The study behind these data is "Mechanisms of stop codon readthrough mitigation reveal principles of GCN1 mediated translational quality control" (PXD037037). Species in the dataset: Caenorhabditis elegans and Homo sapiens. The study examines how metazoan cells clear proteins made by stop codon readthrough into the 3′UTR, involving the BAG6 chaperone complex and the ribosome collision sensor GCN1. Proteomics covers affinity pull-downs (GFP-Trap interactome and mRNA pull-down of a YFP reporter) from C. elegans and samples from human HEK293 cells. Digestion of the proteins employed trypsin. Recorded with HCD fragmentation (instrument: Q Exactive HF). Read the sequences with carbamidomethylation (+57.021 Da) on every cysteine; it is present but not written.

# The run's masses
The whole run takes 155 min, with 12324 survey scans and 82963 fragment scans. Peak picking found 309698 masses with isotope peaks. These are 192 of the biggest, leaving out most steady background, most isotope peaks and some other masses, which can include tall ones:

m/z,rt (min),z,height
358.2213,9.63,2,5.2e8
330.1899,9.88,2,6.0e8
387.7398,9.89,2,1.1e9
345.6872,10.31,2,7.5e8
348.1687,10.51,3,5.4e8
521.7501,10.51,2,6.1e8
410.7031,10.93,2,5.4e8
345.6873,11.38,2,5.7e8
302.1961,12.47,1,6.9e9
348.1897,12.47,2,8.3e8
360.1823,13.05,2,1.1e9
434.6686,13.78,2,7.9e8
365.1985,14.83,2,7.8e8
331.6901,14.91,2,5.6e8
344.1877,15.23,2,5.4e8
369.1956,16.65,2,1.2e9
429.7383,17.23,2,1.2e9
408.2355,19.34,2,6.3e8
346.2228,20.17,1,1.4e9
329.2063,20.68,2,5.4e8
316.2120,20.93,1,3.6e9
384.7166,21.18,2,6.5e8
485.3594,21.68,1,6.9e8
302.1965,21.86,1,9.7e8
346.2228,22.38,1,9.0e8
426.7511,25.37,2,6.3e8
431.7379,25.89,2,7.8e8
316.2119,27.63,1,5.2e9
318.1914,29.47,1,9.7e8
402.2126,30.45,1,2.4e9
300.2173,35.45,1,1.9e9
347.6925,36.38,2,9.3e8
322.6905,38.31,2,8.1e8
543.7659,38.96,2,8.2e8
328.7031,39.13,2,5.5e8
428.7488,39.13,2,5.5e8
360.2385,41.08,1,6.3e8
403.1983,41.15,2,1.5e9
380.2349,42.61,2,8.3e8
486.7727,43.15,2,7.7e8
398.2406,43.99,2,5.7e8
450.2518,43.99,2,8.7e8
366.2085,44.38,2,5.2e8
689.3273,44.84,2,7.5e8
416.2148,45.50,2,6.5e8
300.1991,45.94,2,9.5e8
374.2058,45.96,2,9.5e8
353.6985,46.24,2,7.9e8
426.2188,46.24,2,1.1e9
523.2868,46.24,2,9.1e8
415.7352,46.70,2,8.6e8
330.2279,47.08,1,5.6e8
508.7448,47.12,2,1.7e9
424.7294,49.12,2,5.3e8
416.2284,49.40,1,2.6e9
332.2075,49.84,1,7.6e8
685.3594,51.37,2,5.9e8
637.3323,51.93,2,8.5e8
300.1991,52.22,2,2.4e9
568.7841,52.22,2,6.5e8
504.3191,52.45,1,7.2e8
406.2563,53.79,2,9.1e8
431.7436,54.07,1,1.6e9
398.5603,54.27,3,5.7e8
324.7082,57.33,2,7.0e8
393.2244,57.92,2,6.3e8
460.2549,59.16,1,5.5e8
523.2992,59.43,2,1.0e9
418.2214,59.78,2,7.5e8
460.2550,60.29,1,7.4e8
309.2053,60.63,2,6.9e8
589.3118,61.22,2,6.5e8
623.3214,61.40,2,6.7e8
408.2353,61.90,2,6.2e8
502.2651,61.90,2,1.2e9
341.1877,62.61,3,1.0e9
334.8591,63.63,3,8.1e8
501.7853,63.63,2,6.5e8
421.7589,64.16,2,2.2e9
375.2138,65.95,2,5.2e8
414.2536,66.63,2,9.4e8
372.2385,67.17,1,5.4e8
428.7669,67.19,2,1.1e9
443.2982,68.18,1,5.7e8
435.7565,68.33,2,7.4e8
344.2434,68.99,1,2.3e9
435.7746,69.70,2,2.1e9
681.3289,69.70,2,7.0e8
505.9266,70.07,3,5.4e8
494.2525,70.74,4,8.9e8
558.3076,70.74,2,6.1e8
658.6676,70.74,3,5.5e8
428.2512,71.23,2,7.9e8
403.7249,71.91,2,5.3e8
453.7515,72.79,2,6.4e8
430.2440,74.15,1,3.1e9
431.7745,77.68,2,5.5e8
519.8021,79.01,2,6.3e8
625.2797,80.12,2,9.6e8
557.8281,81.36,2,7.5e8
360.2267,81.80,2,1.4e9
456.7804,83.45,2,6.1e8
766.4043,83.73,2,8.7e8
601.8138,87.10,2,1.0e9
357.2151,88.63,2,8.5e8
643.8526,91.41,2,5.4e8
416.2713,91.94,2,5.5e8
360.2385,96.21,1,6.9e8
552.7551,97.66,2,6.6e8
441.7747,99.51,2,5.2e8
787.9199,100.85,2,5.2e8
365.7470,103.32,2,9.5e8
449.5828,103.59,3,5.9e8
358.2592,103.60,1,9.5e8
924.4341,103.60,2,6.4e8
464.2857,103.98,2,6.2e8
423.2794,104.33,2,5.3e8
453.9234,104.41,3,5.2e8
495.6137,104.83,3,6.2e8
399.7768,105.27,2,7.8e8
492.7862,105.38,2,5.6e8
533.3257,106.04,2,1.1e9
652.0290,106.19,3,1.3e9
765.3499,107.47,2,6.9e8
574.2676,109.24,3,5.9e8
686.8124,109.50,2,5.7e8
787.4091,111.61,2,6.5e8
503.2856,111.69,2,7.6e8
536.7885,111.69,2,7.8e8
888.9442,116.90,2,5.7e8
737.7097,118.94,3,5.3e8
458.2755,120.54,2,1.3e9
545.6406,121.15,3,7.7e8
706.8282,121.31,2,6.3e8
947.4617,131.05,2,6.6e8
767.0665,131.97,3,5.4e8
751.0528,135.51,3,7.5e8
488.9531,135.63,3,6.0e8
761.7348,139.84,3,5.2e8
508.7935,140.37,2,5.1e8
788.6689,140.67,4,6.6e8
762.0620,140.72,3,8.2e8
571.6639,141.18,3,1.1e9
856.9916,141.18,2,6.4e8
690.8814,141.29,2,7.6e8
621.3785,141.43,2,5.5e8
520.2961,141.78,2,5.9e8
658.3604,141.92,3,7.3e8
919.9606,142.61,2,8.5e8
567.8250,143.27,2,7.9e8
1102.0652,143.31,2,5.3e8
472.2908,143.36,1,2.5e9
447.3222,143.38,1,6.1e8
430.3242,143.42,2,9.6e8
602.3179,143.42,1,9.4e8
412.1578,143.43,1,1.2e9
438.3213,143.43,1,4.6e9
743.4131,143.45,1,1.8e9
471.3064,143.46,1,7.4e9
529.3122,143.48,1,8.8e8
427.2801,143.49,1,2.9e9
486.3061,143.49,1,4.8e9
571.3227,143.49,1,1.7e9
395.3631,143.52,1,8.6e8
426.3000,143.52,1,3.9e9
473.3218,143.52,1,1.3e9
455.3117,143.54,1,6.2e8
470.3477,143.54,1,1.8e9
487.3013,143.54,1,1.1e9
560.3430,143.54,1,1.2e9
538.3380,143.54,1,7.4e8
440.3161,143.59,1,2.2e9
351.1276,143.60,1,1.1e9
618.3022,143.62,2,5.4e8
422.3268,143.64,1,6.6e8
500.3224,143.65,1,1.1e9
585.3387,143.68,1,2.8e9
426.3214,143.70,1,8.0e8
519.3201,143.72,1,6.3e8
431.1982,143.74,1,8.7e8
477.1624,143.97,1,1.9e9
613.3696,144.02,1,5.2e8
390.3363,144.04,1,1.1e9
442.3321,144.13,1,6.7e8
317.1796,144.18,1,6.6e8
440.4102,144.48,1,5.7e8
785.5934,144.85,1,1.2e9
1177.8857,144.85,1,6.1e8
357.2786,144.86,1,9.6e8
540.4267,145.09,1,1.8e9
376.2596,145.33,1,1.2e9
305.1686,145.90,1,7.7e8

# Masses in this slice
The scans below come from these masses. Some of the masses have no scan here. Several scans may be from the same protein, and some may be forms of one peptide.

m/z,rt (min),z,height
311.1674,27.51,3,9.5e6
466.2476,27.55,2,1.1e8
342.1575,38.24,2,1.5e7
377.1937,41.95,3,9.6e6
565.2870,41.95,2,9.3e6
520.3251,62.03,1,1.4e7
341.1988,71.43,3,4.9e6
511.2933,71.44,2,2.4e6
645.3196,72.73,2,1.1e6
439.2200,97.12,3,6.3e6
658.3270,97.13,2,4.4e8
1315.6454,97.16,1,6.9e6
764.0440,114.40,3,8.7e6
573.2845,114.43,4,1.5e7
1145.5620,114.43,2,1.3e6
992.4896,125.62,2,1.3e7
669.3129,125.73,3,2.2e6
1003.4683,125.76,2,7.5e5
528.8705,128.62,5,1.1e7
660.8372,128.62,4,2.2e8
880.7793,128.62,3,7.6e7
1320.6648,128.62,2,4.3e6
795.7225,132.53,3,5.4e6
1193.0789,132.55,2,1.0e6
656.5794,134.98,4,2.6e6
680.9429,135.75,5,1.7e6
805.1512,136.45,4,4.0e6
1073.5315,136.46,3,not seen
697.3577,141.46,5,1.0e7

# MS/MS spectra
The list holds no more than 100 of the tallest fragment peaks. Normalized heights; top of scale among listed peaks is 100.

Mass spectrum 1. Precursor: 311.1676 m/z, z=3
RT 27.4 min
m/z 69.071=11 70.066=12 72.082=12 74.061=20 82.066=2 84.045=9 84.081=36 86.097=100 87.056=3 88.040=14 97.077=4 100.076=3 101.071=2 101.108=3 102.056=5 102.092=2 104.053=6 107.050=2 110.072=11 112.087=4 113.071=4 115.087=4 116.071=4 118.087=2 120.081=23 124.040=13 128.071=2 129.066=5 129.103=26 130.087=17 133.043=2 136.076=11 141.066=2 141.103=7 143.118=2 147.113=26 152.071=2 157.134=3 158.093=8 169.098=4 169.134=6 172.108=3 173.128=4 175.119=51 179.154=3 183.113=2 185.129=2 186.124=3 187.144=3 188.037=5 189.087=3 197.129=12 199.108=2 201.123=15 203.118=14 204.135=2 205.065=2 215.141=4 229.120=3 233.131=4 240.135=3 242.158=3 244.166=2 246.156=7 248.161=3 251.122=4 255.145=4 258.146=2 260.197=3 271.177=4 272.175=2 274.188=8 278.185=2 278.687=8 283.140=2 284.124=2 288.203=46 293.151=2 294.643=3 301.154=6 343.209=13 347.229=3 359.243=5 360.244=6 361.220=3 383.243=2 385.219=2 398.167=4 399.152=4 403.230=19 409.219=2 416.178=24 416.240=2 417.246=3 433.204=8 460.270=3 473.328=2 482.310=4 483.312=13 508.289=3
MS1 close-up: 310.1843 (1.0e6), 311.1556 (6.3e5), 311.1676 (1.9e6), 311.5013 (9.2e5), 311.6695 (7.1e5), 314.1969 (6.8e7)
Labelled peaks: 84.08 is imm K-17, 86.10 is imm L/I, 88.04 is imm D, 101.11 is a1, 112.09 is imm R-17, 158.09 is y1-17, 169.10 is b2-17, 175.12 is y1, 186.12 is b2, 271.18 is y2-17, 283.14 is b3-18, 284.12 is b3-17, 288.20 is y2, 301.15 is b3, 385.22 is y3-18, 398.17 is b4-18, 399.15 is b4-17, 403.23 is y3, 416.18 is b4
Proposed peptide: KGDDIDIR - 99%
Source protein: 32 kDa GBP (lec-2, Q20684)

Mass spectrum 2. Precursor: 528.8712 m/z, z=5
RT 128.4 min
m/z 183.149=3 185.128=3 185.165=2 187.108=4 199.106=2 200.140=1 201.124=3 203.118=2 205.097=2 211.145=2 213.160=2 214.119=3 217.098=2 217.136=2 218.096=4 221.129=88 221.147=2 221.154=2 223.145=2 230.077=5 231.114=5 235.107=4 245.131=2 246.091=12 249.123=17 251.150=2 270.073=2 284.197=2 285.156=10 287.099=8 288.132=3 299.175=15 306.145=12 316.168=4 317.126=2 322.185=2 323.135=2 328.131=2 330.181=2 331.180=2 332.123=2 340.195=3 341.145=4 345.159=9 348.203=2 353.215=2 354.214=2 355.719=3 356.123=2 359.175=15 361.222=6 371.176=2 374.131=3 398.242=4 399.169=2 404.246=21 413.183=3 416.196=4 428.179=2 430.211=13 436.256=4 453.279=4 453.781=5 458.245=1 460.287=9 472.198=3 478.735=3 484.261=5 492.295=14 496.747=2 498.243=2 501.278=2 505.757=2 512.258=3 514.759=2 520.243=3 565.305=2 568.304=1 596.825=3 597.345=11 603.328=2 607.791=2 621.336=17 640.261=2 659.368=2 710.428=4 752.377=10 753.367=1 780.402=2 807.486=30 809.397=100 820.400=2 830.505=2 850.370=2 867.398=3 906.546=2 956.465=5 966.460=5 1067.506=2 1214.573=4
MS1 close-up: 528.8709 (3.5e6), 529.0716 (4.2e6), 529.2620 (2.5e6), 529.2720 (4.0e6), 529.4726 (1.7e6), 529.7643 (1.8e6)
Labelled peaks: 221.13 is a2, 231.11 is b2-18, 249.12 is b2, 287.10 is GND internal, 299.18 is y5^2+, 330.18 is b3-18, 348.20 is PLH internal, 355.72 is y6^2+, 361.22 is y3, 374.13 is SGND internal, 404.25 is y7^2+, 453.78 is y8^2+, 460.29 is y4, 505.76 is b9-18^2+, 514.76 is b9^2+, 568.30 is y10^2+, 596.83 is y11^2+, 597.35 is y5, 607.79 is b11^2+, 710.43 is y6, 753.37 is b14^2+, 807.49 is y7, 906.55 is y8, 956.47 is y18-17^2+, 1214.57 is b11
Proposed peptide: FTVNLHTNTADFSGNDVPLHVSVR - 90%
Source protein: 32 kDa GBP (lec-2, Q20684)

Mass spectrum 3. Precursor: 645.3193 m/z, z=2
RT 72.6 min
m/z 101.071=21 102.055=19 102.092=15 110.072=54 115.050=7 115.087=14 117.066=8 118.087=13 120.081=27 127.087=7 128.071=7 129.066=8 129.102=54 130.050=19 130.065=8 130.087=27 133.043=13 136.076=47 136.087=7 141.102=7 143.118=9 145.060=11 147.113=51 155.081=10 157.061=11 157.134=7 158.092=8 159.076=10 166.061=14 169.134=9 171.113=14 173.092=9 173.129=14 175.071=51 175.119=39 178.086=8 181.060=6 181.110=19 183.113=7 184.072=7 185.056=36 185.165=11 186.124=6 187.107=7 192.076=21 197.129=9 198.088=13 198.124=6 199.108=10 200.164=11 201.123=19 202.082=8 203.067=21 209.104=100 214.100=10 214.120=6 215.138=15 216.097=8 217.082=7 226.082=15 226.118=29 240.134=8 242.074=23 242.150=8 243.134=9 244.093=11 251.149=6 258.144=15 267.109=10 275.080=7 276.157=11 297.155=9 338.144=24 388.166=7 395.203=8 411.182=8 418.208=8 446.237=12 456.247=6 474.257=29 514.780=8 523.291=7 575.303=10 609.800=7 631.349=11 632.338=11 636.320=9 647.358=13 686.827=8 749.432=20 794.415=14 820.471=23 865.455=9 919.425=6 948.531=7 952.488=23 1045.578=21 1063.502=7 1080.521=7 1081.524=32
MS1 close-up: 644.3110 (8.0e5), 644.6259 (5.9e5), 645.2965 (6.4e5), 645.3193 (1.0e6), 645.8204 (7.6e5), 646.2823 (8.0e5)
Labelled peaks: 102.06 is imm E, 110.07 is imm H, 120.08 is imm F, 136.08 is imm Y, 158.09 is y1-17, 175.12 is y1, 181.11 is a2, 209.10 is b2, 338.14 is b3, 418.21 is y3-17, 609.80 is y10^2+, 636.32 is prec-18^2+, 647.36 is y5, 794.42 is y6, 865.46 is y7, 952.49 is y8, 1063.50 is y9-18, 1081.52 is y9
Proposed peptide: AHESAFP(ox)VPYR - 60% or AHESAFPVP(ox)YR - 10% or something else - 30%
Source protein: 32 kDa GBP (lec-2, Q20684), if the peptide is right

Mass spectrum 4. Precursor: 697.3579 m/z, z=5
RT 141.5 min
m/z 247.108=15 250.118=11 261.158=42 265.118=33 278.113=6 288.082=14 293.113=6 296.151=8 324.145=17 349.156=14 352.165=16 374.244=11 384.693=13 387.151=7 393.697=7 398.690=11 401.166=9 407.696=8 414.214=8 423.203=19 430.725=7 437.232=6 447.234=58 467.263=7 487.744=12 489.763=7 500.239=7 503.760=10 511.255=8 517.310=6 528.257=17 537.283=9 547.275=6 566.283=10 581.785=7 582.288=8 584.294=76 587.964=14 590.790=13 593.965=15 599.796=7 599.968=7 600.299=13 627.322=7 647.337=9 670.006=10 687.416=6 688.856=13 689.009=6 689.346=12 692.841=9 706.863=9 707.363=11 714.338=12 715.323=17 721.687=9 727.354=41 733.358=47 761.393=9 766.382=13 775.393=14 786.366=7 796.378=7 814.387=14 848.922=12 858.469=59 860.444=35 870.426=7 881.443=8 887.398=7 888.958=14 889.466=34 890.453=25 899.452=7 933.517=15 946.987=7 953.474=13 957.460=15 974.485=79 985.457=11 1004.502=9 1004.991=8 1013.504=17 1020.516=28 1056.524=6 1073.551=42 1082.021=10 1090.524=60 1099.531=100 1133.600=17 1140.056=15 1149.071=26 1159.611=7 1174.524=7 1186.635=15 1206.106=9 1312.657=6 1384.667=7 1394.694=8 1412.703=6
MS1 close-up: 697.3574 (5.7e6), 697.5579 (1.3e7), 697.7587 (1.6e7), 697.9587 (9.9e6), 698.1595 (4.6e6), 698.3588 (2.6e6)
Labelled peaks: 250.12 is NY-28 internal, 261.16 is y3, 265.12 is a2, 278.11 is NY internal, 288.08 is DGD internal, 293.11 is b2, 296.15 is HW-28 internal, 324.15 is HW internal, 349.16 is b5-18^2+, 387.15 is DGDV internal, 398.69 is b6-18^2+, 401.17 is IDGD internal, 407.70 is b6^2+, 414.21 is YIH internal, 430.73 is y7^2+, 437.23 is IHW internal, 447.23 is y4, 487.74 is y8^2+, 503.76 is b8-18^2+, 528.26 is NYIH internal, 537.28 is y9^2+, 547.28 is b9-18^2+, 566.28 is b14^3+, 584.29 is y5, 590.79 is b10-18^2+, 599.80 is b10^2+, 599.97 is b15^3+, 600.30 is b15^3+ 13C, 647.34 is b11-18^2+, 706.86 is b12^2+, 707.36 is b12^2+ 13C, 715.32 is b5, 733.36 is b19^3+, 766.38 is b20^3+, 775.39 is b13^2+, 796.38 is b6-18, 814.39 is b6, 848.92 is b14^2+, 860.44 is y7, 890.45 is y24^3+, 899.45 is b15^2+, 946.99 is b16-18^2+, 957.46 is y8-17, 974.49 is y8, 1004.50 is b17-18^2+, 1004.99 is b17-17^2+, 1013.50 is b17^2+, 1056.52 is y9-17, 1073.55 is y9, 1090.52 is b19-18^2+, 1099.53 is b19^2+, 1140.06 is b20-18^2+, 1149.07 is b20^2+, 1186.64 is y10, 1384.67 is b24-18^2+, 1394.69 is b12-18, 1412.70 is b12
Proposed peptide: EYEHRVPLSSITHFTIDGDVLVNYIHWGGK - 99%
Source protein: 32 kDa GBP (lec-2, Q20684)

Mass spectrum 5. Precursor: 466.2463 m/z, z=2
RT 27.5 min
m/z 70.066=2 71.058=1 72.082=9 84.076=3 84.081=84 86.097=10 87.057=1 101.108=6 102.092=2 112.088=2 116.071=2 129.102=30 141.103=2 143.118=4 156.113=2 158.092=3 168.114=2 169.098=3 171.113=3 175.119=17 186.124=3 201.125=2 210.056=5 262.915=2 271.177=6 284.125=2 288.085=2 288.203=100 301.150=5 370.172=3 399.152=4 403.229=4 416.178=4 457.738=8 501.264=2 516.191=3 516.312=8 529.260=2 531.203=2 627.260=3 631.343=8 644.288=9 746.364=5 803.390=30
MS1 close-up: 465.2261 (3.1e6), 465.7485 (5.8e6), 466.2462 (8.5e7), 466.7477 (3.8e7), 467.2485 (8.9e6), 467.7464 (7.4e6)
Same neutral mass as scan 1, at another charge and at about the same time. Shared peaks include that scan's b2, b3, b4, y1, y2 and y3.
Labelled peaks: 84.08 is imm K-17, 86.10 is imm L/I, 101.11 is a1, 112.09 is imm R-17, 158.09 is y1-17, 168.11 is b2-18, 169.10 is b2-17, 175.12 is y1, 186.12 is b2, 271.18 is y2-17, 284.13 is b3-17, 288.09 is GDD internal, 288.20 is y2, 301.15 is b3, 399.15 is b4-17, 403.23 is y3, 416.18 is b4, 501.26 is a5, 516.31 is y4, 529.26 is b5, 627.26 is b6-17, 631.34 is y5, 644.29 is b6, 746.36 is y6, 803.39 is y7
Proposed peptide: KGDDIDIR - 99%
Source protein: 32 kDa GBP (lec-2, Q20684)

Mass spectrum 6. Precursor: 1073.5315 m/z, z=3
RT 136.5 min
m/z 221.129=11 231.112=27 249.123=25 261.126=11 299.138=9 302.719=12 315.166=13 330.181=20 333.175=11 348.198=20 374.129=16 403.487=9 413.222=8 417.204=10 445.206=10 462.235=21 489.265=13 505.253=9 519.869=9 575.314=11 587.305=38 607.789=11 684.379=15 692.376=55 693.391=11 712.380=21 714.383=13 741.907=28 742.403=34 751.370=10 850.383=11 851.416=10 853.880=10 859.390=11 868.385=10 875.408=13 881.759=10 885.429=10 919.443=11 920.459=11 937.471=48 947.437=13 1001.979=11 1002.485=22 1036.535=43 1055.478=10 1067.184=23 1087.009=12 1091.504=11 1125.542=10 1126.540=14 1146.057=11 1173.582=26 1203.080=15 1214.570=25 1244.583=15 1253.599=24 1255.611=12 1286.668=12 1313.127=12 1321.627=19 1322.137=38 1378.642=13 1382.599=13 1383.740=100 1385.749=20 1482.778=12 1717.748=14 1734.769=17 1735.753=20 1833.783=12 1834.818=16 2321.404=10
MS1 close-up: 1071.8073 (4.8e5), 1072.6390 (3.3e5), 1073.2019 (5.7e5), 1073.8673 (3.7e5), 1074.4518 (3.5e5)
Labelled peaks: 221.13 is a2, 231.11 is b2-18, 249.12 is b2, 315.17 is y3-18, 330.18 is b3-18, 333.18 is y3, 348.20 is b3, 417.20 is y7-17^2+, 445.21 is b4-17, 462.24 is b4, 575.31 is b5, 587.31 is y10^2+, 607.79 is b11^2+, 684.38 is a6, 692.38 is y12^2+, 712.38 is b6, 741.91 is y13^2+, 742.40 is y13^2+ 13C, 751.37 is y6, 859.39 is b16-18^2+, 868.39 is b16^2+, 885.43 is y16^2+, 920.46 is y8-17, 937.47 is y8, 1002.49 is y18^2+, 1036.54 is y9, 1067.18 is prec-18^3+, 1087.01 is y20-17^2+, 1091.50 is b20^2+, 1146.06 is y21^2+, 1173.58 is y10, 1203.08 is y22^2+, 1214.57 is b11, 1244.58 is y23-18^2+, 1253.60 is y23^2+, 1286.67 is y11, 1313.13 is y24-18^2+, 1322.14 is y24^2+, 1378.64 is y25^2+, 1383.74 is y12, 1482.78 is y13, 1717.75 is b16-18, 1735.75 is b16, 1834.82 is b17
Proposed peptide: FTVNLHTNTADFSGN(deam)DVPLHVSVRFDEGK picked at isotope +1 - 90%
Source protein: 32 kDa GBP (lec-2, Q20684)

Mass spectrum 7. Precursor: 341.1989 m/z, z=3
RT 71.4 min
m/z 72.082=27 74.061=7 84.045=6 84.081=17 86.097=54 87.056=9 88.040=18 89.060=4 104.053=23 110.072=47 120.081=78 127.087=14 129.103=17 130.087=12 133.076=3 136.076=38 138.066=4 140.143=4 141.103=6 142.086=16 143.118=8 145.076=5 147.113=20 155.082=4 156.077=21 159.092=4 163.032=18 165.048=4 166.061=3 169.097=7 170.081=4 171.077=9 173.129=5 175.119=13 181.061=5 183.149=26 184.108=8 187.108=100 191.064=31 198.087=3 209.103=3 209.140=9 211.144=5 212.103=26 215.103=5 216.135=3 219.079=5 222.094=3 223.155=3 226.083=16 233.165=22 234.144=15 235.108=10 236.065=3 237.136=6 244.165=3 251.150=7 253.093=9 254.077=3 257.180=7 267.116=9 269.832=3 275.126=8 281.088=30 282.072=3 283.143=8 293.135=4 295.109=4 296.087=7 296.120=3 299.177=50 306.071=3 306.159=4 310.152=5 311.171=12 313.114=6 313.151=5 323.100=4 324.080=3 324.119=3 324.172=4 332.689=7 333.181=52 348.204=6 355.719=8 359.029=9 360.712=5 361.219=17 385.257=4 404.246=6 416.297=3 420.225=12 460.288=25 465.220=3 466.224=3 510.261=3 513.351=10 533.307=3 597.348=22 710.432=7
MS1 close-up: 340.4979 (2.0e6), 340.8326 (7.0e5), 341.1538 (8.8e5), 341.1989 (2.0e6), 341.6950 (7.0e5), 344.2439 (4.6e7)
Relative to scan 2, the neutral mass is about 1618.74 Da lighter. Shared peaks include that scan's y3, y4, y5, y5^2+, y6, y6^2+ and y7^2+.
Labelled peaks: 72.08 is imm V, 86.10 is imm L/I, 88.04 is a1, 110.07 is imm H, 175.12 is y1, 187.11 is a2, 215.10 is b2, 269.83 is y7^3+, 299.18 is y5^2+, 348.20 is PLH internal, 355.72 is y6^2+, 361.22 is y3, 404.25 is y7^2+, 460.29 is y4, 597.35 is y5, 710.43 is y6
Proposed peptide: DVPLHVSVR - 99%
Source protein: 32 kDa GBP (lec-2, Q20684)

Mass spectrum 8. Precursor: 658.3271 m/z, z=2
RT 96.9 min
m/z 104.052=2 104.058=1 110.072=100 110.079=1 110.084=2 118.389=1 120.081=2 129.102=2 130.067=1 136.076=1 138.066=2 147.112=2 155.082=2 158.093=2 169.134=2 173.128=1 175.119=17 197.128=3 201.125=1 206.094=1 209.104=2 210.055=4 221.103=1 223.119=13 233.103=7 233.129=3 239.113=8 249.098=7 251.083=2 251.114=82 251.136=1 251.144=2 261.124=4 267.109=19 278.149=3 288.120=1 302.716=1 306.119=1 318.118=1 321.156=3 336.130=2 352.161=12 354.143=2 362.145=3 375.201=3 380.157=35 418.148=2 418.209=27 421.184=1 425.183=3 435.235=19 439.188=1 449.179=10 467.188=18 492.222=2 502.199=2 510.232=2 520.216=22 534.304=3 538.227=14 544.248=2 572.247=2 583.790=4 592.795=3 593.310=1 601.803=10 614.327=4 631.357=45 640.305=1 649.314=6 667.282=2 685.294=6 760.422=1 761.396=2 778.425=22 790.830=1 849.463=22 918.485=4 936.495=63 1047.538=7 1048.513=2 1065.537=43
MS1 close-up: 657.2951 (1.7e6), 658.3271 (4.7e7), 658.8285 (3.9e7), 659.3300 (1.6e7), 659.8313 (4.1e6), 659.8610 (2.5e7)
Labelled peaks: 110.07 is imm H, 120.08 is imm F, 136.08 is imm Y, 158.09 is y1-17, 169.13 is PV-28 internal, 175.12 is y1, 197.13 is PV internal, 223.12 is a2, 233.10 is b2-18, 233.13 is PY-28 internal, 239.11 is HE-28 internal, 249.10 is HE-18 internal, 251.11 is b2, 261.12 is PY internal, 267.11 is HE internal, 288.12 is ESA internal, 321.16 is y2-17, 336.13 is HES-18 internal, 352.16 is a3, 354.14 is HES internal, 362.15 is b3-18, 380.16 is b3, 418.21 is y3-17, 435.24 is y3, 449.18 is b4-18, 467.19 is b4, 510.23 is a5, 520.22 is b5-18, 534.30 is y4, 538.23 is b5, 592.80 is y10-18^2+, 601.80 is y10^2+, 614.33 is y5-17, 631.36 is y5, 649.31 is prec-18^2+, 667.28 is b6-18, 685.29 is b6, 761.40 is y6-17, 778.43 is y6, 849.46 is y7, 918.49 is y8-18, 936.50 is y8, 1048.51 is y9-17, 1065.54 is y9
Proposed peptide: (ac)-AHESAFPVPYR - 99%
Source protein: 32 kDa GBP (lec-2, Q20684)

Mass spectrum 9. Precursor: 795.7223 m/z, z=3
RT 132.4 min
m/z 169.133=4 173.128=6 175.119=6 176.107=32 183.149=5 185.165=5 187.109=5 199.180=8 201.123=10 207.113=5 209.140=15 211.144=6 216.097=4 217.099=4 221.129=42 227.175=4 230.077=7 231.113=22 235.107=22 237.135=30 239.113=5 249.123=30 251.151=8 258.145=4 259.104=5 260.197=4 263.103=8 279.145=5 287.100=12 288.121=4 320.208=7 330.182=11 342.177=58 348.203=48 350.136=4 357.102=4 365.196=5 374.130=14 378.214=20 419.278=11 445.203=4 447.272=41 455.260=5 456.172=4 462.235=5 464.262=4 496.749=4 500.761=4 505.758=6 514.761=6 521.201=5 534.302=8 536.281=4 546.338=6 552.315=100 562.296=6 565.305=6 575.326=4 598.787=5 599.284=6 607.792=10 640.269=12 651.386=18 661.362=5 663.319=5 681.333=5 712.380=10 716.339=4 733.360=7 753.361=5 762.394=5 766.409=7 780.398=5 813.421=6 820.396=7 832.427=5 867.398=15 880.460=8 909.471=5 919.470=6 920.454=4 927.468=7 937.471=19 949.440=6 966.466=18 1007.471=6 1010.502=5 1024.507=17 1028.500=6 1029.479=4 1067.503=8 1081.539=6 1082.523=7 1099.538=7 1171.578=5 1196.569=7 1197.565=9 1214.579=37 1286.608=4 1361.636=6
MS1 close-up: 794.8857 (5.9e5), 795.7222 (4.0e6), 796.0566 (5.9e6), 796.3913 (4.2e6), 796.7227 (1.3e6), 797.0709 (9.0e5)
Relative to scan 2, the neutral mass is about 255.17 Da lighter. The peaks in common include scan 2's b2, b9^2+, b11, b11^2+ and b14^2+. Shifted by that mass: that scan's y5 to 342.18 (y3 here), y6 to 455.26 (y4 here), y7 to 552.32 (y5 here), y8 to 651.39 (y6 here).
Labelled peaks: 173.13 is TV-28 internal, 183.15 is PL-28 internal, 187.11 is y2-18, 201.12 is TV internal, 207.11 is FS-28 internal, 209.14 is HV-28 internal, 211.14 is PL internal, 216.10 is TN internal, 217.10 is FS-18 internal, 221.13 is a2, 230.08 is ND internal, 231.11 is b2-18, 235.11 is FS internal, 237.14 is HV internal, 239.11 is HT internal, 249.12 is b2, 251.15 is LH internal, 259.10 is SGN internal, 263.10 is DF internal, 287.10 is GND internal, 288.12 is TAD internal, 330.18 is b3-18, 342.18 is y3, 348.20 is PLH internal, 350.14 is DFS internal, 374.13 is SGND internal, 445.20 is b4-17, 447.27 is VPLH internal, 455.26 is y4, 462.24 is b4, 464.26 is VNLH internal, 505.76 is b9-18^2+, 514.76 is b9^2+, 534.30 is y5-18, 552.32 is y5, 575.33 is b5, 598.79 is b11-18^2+, 599.28 is b11-17^2+, 607.79 is b11^2+, 651.39 is y6, 681.33 is b12^2+, 712.38 is b6, 716.34 is b13-17^2+, 753.36 is b14^2+, 766.41 is y7, 813.42 is b7, 880.46 is y8, 909.47 is b8-18, 919.47 is y9-18, 920.45 is y9-17, 927.47 is b8, 937.47 is y9, 1007.47 is y10-17, 1010.50 is b9-18, 1024.51 is y10, 1028.50 is b9, 1081.54 is b10-18, 1082.52 is b10-17, 1099.54 is b10, 1171.58 is y11, 1196.57 is b11-18, 1197.57 is b11-17, 1214.58 is b11, 1286.61 is y12, 1361.64 is b12
Proposed peptide: FTVNLHTNTADFSGNDVPLHVS - 99%
Source protein: 32 kDa GBP (lec-2, Q20684)

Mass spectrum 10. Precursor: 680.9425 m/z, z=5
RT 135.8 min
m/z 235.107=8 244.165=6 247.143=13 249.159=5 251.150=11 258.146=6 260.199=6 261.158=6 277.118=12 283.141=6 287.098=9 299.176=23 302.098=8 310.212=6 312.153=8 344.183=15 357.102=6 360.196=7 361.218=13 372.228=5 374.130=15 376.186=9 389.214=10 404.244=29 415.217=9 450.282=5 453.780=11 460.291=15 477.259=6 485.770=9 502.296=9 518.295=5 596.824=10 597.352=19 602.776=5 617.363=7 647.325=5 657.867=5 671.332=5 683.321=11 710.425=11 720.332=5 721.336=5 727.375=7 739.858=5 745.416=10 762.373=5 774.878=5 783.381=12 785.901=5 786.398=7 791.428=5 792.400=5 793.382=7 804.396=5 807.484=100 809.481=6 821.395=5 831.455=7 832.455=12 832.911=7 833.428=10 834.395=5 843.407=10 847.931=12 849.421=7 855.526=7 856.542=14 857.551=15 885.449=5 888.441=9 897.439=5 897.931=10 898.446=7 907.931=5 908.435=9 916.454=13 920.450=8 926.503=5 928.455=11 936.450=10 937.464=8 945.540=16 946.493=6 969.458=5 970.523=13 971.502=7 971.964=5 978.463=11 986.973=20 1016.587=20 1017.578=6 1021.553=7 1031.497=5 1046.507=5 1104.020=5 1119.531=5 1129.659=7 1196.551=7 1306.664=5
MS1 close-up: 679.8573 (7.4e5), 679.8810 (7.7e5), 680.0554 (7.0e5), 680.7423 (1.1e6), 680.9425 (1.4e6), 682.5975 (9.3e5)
Labelled peaks: 287.10 is GND internal, 299.18 is y5^2+, 302.10 is GED internal, 310.21 is VPL internal, 312.15 is DVP internal, 361.22 is y3, 374.13 is SGND internal, 404.24 is y7^2+, 453.78 is y8^2+, 460.29 is y4, 502.30 is y9-18^2+, 596.82 is y11^2+, 597.35 is y5, 710.43 is y6, 762.37 is y14-18^2+, 786.40 is b14^2+, 793.38 is b22^3+, 807.48 is y7, 834.40 is b15-18^2+, 843.41 is b15^2+, 920.45 is b17-18^2+, 970.52 is y26^3+, 978.46 is b18-17^2+, 986.97 is b18^2+, 1104.02 is b20^2+
Proposed peptide: TGEDSIRFTVNLHTNTADFSGNDVPLHVSVR picked at isotope +2 - 90%
Source protein: 32 kDa GBP (lec-2, Q20684)

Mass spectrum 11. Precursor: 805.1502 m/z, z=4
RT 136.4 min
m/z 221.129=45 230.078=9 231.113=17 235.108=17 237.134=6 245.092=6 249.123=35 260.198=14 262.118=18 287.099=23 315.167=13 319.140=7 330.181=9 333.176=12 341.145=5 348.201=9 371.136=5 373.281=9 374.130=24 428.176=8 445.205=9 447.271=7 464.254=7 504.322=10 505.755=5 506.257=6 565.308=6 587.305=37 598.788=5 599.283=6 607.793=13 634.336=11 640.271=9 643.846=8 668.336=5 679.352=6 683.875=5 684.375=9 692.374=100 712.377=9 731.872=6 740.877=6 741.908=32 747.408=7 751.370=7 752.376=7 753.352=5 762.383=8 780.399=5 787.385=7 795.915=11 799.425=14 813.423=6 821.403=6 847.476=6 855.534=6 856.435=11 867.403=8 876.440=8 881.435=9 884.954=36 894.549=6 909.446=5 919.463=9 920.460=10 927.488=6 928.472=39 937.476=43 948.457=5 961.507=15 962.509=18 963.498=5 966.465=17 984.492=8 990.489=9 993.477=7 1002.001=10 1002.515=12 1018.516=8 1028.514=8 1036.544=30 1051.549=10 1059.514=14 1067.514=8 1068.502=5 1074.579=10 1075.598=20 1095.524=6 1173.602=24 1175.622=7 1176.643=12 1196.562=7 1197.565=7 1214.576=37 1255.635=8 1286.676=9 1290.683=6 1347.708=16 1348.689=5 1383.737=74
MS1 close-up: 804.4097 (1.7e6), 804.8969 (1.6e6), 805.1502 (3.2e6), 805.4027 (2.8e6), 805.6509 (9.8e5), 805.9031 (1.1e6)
Labelled peaks: 221.13 is a2, 230.08 is ND internal, 231.11 is b2-18, 235.11 is FS internal, 237.13 is HV internal, 249.12 is b2, 287.10 is GND internal, 315.17 is y3-18, 330.18 is b3-18, 333.18 is y3, 348.20 is PLH internal, 374.13 is SGND internal, 445.21 is b4-17, 447.27 is VPLH internal, 505.76 is b9-18^2+, 506.26 is b9-18^2+ 13C, 587.31 is y10^2+, 598.79 is b11-18^2+, 599.28 is b11-17^2+, 607.79 is b11^2+, 643.85 is y11^2+, 668.34 is y18^3+, 692.37 is y12^2+, 712.38 is b6, 741.91 is y13^2+, 751.37 is y6, 752.38 is y6 13C, 753.35 is b14^2+, 799.43 is y14^2+, 813.42 is b7, 856.44 is y15^2+, 876.44 is y16-17^2+, 881.44 is y24^3+, 884.95 is y16^2+, 909.45 is b8-18, 919.46 is y8-18, 920.46 is y8-18 13C, 928.47 is y17^2+, 937.48 is y8, 993.48 is y18-17^2+, 1002.00 is y18^2+, 1028.51 is b9, 1036.54 is y9, 1059.51 is y19^2+, 1173.60 is y10, 1196.56 is b11-18, 1197.57 is b11-17, 1214.58 is b11, 1286.68 is y11, 1383.74 is y12
Proposed peptide: FTVNLHTNTADFSGNDVPLHVSVRFDEGK picked at isotope +1 - 99%
Source protein: 32 kDa GBP (lec-2, Q20684)

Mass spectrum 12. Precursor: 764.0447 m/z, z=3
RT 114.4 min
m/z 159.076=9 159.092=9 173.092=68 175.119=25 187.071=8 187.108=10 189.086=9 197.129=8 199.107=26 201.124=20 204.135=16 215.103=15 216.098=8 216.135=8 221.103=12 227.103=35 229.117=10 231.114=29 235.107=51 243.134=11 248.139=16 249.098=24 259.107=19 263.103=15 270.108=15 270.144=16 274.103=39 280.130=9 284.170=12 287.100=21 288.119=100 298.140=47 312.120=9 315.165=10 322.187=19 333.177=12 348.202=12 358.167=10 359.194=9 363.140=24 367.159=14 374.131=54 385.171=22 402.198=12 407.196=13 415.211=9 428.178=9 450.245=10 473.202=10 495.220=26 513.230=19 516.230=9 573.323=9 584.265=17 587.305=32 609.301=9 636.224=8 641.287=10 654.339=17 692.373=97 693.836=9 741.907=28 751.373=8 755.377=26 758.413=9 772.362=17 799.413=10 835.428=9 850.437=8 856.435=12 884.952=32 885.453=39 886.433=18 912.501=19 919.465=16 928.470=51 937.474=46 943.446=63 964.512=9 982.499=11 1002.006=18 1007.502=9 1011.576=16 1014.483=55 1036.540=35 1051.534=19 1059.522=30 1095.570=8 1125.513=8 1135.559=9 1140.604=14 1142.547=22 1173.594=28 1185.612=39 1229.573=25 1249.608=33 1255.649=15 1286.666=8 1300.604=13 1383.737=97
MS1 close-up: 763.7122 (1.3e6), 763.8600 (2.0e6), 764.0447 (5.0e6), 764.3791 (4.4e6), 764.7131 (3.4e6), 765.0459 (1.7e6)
Labelled peaks: 173.09 is b2, 187.11 is y2-17, 204.14 is y2, 270.11 is b3-18, 287.10 is GND internal, 288.12 is b3, 298.14 is y5^2+, 315.17 is y3-18, 333.18 is y3, 348.20 is PLH internal, 374.13 is SGND internal, 587.31 is y10^2+, 692.37 is y12^2+, 741.91 is y13^2+, 751.37 is y6, 850.44 is y7, 856.44 is y15^2+, 884.95 is y16^2+, 885.45 is y16^2+ 13C, 919.47 is y8-18, 928.47 is y17^2+, 937.47 is y8, 1002.01 is y18^2+, 1036.54 is y9, 1059.52 is y19^2+, 1173.59 is y10, 1383.74 is y12
Proposed peptide: TADFSGNDVPLHVSVRFDEGK - 99%
Source protein: 32 kDa GBP (lec-2, Q20684)

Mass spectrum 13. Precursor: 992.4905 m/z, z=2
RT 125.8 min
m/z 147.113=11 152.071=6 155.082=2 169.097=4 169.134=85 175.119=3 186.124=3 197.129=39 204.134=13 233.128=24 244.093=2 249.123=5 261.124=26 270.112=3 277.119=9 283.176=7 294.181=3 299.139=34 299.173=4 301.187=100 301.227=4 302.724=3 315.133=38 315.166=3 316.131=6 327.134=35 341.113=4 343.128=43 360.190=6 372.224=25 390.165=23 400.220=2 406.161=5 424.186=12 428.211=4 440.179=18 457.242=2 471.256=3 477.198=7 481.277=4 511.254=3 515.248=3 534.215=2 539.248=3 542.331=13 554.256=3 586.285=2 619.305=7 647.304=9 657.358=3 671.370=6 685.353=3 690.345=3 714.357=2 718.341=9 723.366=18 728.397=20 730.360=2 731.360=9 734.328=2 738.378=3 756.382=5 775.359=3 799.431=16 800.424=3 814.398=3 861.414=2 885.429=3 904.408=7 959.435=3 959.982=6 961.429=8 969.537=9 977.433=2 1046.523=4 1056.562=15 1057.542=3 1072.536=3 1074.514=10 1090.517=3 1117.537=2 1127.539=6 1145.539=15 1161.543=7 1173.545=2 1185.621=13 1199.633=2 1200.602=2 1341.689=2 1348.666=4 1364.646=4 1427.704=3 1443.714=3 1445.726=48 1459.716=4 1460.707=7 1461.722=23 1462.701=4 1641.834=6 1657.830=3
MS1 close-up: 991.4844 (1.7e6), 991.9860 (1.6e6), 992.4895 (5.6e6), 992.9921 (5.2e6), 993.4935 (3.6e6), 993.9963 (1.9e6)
Labelled peaks: 147.11 is y1, 155.08 is PG internal, 169.10 is AP internal, 169.13 is VP-28 internal, 186.12 is y2-18, 197.13 is VP internal, 204.13 is y2, 233.13 is PY-28 internal, 244.09 is GEG internal, 249.12 is YP(ox)-28 internal, 261.12 is PY internal, 277.12 is YP(ox) internal, 283.18 is y3-18, 299.14 is a2, 299.17 is GLAG internal, 301.19 is y3, 327.13 is b2, 360.19 is VPY internal, 372.22 is y4, 390.17 is PYE internal, 400.22 is y9^2+, 440.18 is b3, 477.20 is PYES internal, 511.25 is a4, 534.22 is PYESG internal, 539.25 is b4, 542.33 is y6, 647.30 is PYESGL internal, 671.37 is y7, 714.36 is y15-18^2+, 723.37 is y15^2+, 728.40 is y8, 799.43 is y9, 969.54 is y11, 1056.56 is y12, 1185.62 is y13, 1348.67 is y14, 1427.70 is y15-18, 1445.73 is y15, 1657.83 is y17
Proposed peptide: YYP(ox)VPYESGLAGEGLAPGK - 65% or something else - 35%
Source protein: 32 kDa GBP (lec-2, Q20684), if the peptide is right

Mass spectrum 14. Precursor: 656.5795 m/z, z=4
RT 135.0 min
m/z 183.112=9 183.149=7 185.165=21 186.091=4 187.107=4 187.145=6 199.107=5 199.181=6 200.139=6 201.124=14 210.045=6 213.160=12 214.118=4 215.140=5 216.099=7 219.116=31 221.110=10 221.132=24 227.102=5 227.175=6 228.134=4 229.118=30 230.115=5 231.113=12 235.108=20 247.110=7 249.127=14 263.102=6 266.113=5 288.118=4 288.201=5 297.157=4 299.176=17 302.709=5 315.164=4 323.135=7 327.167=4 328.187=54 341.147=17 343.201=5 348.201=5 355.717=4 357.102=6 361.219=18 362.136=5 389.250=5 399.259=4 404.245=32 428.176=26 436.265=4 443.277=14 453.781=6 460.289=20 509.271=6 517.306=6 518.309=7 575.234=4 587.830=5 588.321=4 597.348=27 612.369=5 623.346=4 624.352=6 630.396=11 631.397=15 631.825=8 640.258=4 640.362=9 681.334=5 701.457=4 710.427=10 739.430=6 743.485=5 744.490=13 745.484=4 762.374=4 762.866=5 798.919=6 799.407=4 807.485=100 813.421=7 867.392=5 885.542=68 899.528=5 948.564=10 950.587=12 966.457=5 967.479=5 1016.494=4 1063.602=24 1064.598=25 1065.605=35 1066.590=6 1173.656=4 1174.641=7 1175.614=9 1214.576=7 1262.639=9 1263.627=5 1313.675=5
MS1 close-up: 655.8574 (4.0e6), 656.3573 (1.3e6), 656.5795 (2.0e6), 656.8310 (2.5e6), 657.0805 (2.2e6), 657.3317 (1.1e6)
Against scan 2, the neutral mass is about 17.03 Da lighter. The peaks in common include scan 2's y4, y5, y5^2+, y6, y6^2+, y7, y7^2+ and y8^2+. Shifted by that mass, divided by the ion's charge: that scan's y11^2+ to 588.32.
Labelled peaks: 221.13 is a2, 231.11 is b2-18, 249.13 is b2, 288.12 is TAD internal, 297.16 is TVN-18 internal, 299.18 is y5^2+, 315.16 is TVN internal, 348.20 is PLH internal, 355.72 is y6^2+, 357.10 is SGN(-nh3)D internal, 361.22 is y3, 404.25 is y7^2+, 453.78 is y8^2+, 460.29 is y4, 588.32 is y11^2+, 597.35 is y5, 631.83 is y12^2+, 681.33 is b12^2+, 710.43 is y6, 762.87 is y14^2+, 807.49 is y7, 813.42 is b7, 1016.49 is y19-17^2+, 1175.61 is y11, 1214.58 is b11, 1262.64 is y12
Proposed peptide: FTVNLHTNTADFSGN(-nh3)DVPLHVSVR - 70% or something else - 30%
Source protein: 32 kDa GBP (lec-2, Q20684), if the peptide is right

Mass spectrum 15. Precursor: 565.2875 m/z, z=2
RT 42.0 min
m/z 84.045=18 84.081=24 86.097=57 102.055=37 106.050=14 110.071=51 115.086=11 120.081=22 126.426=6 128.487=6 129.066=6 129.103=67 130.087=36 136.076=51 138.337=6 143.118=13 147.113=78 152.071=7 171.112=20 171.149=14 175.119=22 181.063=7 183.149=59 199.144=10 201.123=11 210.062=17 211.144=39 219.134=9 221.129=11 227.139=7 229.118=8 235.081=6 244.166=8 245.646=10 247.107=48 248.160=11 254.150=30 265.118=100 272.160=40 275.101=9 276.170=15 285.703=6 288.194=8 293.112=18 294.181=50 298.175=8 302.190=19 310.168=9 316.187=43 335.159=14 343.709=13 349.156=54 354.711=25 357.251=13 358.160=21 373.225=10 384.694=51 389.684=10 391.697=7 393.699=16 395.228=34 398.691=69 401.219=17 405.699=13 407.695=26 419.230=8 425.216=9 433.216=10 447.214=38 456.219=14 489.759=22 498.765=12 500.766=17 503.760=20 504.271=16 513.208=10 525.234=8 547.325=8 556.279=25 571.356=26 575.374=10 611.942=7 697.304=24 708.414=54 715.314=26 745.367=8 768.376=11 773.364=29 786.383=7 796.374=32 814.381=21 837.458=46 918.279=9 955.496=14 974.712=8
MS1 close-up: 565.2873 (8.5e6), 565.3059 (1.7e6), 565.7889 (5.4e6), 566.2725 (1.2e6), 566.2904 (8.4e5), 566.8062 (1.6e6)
Relative to scan 4, the neutral mass is about 2353.19 Da lighter. Shared peaks include that scan's b2, b5, b6 and b6^2+.
Labelled peaks: 84.05 is imm E-18, 86.10 is imm L/I, 102.06 is a1, 106.05 is y1, 110.07 is imm H, 136.08 is imm Y, 183.15 is PL-28 internal, 201.12 is y2-18, 211.14 is PL internal, 219.13 is y2, 265.12 is a2, 275.10 is b2-18, 293.11 is b2, 298.18 is y3-18, 316.19 is y3, 349.16 is b5-18^2+, 354.71 is y6^2+, 358.16 is b5^2+, 398.69 is b6-18^2+, 407.70 is b6^2+, 419.23 is y7^2+, 447.21 is b7-18^2+, 456.22 is b7^2+, 500.77 is y8^2+, 503.76 is b8-18^2+, 556.28 is prec-18^2+, 571.36 is y5, 697.30 is b5-18, 708.41 is y6, 715.31 is b5, 786.38 is a6, 796.37 is b6-18, 814.38 is b6, 837.46 is y7
Proposed peptide: EYEHRVPLS - 99%
Source protein: 32 kDa GBP (lec-2, Q20684)

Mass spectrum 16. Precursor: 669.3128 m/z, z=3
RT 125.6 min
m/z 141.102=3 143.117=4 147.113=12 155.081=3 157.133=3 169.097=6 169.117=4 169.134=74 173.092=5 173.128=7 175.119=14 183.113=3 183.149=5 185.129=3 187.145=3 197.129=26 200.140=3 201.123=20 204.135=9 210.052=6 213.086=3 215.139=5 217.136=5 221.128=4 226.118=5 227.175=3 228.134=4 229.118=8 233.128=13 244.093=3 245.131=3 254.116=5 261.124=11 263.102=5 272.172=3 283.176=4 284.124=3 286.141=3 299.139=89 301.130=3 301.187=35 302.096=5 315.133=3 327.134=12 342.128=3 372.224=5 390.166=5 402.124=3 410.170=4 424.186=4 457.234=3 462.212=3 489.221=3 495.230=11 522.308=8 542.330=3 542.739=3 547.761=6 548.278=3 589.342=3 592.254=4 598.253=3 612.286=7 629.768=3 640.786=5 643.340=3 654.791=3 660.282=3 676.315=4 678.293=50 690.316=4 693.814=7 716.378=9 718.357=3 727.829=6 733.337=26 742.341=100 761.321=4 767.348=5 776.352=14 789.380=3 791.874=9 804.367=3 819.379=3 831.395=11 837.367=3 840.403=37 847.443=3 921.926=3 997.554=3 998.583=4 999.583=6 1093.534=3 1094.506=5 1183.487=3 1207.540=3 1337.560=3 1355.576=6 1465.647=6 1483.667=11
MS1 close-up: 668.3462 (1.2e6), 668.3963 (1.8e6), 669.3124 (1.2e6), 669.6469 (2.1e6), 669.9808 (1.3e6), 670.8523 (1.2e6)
Labelled peaks: 141.10 is AP-28 internal, 147.11 is y1, 155.08 is PG internal, 157.13 is LA-28 internal, 169.10 is AP internal, 169.13 is PV-28 internal, 185.13 is LA internal, 197.13 is PV internal, 204.14 is y2, 226.12 is APG internal, 233.13 is YP-28 internal, 261.12 is YP internal, 283.18 is y3-18, 299.14 is a2, 301.19 is y3, 327.13 is b2, 372.22 is y4, 390.17 is PYE internal, 424.19 is b3, 542.33 is y6, 547.76 is y12^2+, 612.29 is y13^2+, 693.81 is y14^2+, 733.34 is y15-18^2+, 742.34 is y15^2+, 791.87 is y16^2+, 831.40 is y17-18^2+, 840.40 is y17^2+, 921.93 is y18^2+, 1094.51 is y12, 1465.65 is y15-18, 1483.67 is y15
Proposed peptide: YYPVPYESGLAGEGLAPGK with a calcium ion in place of two protons (+37.947 Da); the site is not settled - 90%
Source protein: 32 kDa GBP (lec-2, Q20684)

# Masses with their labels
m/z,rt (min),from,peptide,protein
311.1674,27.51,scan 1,KGDDIDIR,lec-2
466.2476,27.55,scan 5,KGDDIDIR,lec-2
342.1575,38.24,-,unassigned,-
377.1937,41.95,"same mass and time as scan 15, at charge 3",EYEHRVPLS,lec-2
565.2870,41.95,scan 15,EYEHRVPLS,lec-2
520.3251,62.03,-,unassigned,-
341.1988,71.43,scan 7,DVPLHVSVR,lec-2
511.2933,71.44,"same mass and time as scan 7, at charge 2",DVPLHVSVR,lec-2
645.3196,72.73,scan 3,AHESAFP(ox)VPYR (uncertain),"lec-2, if the peptide is right"
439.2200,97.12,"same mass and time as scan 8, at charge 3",(ac)-AHESAFPVPYR,lec-2
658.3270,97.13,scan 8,(ac)-AHESAFPVPYR,lec-2
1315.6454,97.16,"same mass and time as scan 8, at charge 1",(ac)-AHESAFPVPYR,lec-2
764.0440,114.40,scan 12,TADFSGNDVPLHVSVRFDEGK,lec-2
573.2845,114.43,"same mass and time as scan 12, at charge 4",TADFSGNDVPLHVSVRFDEGK,lec-2
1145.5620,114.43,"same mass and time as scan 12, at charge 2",TADFSGNDVPLHVSVRFDEGK,lec-2
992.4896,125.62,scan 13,YYP(ox)VPYESGLAGEGLAPGK (uncertain),"lec-2, if the peptide is right"
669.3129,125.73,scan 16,YYPVPYESGLAGEGLAPGK + a calcium ion in place of two protons (+37.947 Da) (site open),lec-2
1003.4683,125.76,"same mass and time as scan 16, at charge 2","YYPVPYESGLAGEGLAPGK plus a calcium ion in place of two protons (+37.947 Da), site not determined",lec-2
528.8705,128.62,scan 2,FTVNLHTNTADFSGNDVPLHVSVR,lec-2
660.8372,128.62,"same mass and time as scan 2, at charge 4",FTVNLHTNTADFSGNDVPLHVSVR,lec-2
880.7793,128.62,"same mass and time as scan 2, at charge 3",FTVNLHTNTADFSGNDVPLHVSVR,lec-2
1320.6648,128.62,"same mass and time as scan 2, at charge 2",FTVNLHTNTADFSGNDVPLHVSVR,lec-2
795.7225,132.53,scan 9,FTVNLHTNTADFSGNDVPLHVS,lec-2
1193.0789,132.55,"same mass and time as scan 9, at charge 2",FTVNLHTNTADFSGNDVPLHVS,lec-2
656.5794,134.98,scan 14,FTVNLHTNTADFSGN(-nh3)DVPLHVSVR (uncertain),"lec-2, if the peptide is right"
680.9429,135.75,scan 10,TGEDSIRFTVNLHTNTADFSGNDVPLHVSVR picked at isotope +2,lec-2
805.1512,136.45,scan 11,FTVNLHTNTADFSGNDVPLHVSVRFDEGK picked at isotope +1,lec-2
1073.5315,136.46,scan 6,FTVNLHTNTADFSGN(deam)DVPLHVSVRFDEGK picked at isotope +1,lec-2
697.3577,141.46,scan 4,EYEHRVPLSSITHFTIDGDVLVNYIHWGGK,lec-2

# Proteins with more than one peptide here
- Scans 1, 2, 4, 5, 6, 7, 8, 9, 10, 11, 12, 15 and 16: 11 peptides of 32 kDa GBP (lec-2, Q20684). These scans cover residues 969-979, 998-1033, 1056-1063 and 1082-1130 of its 1245 residues. Scans 3, 13 and 14 may belong here too.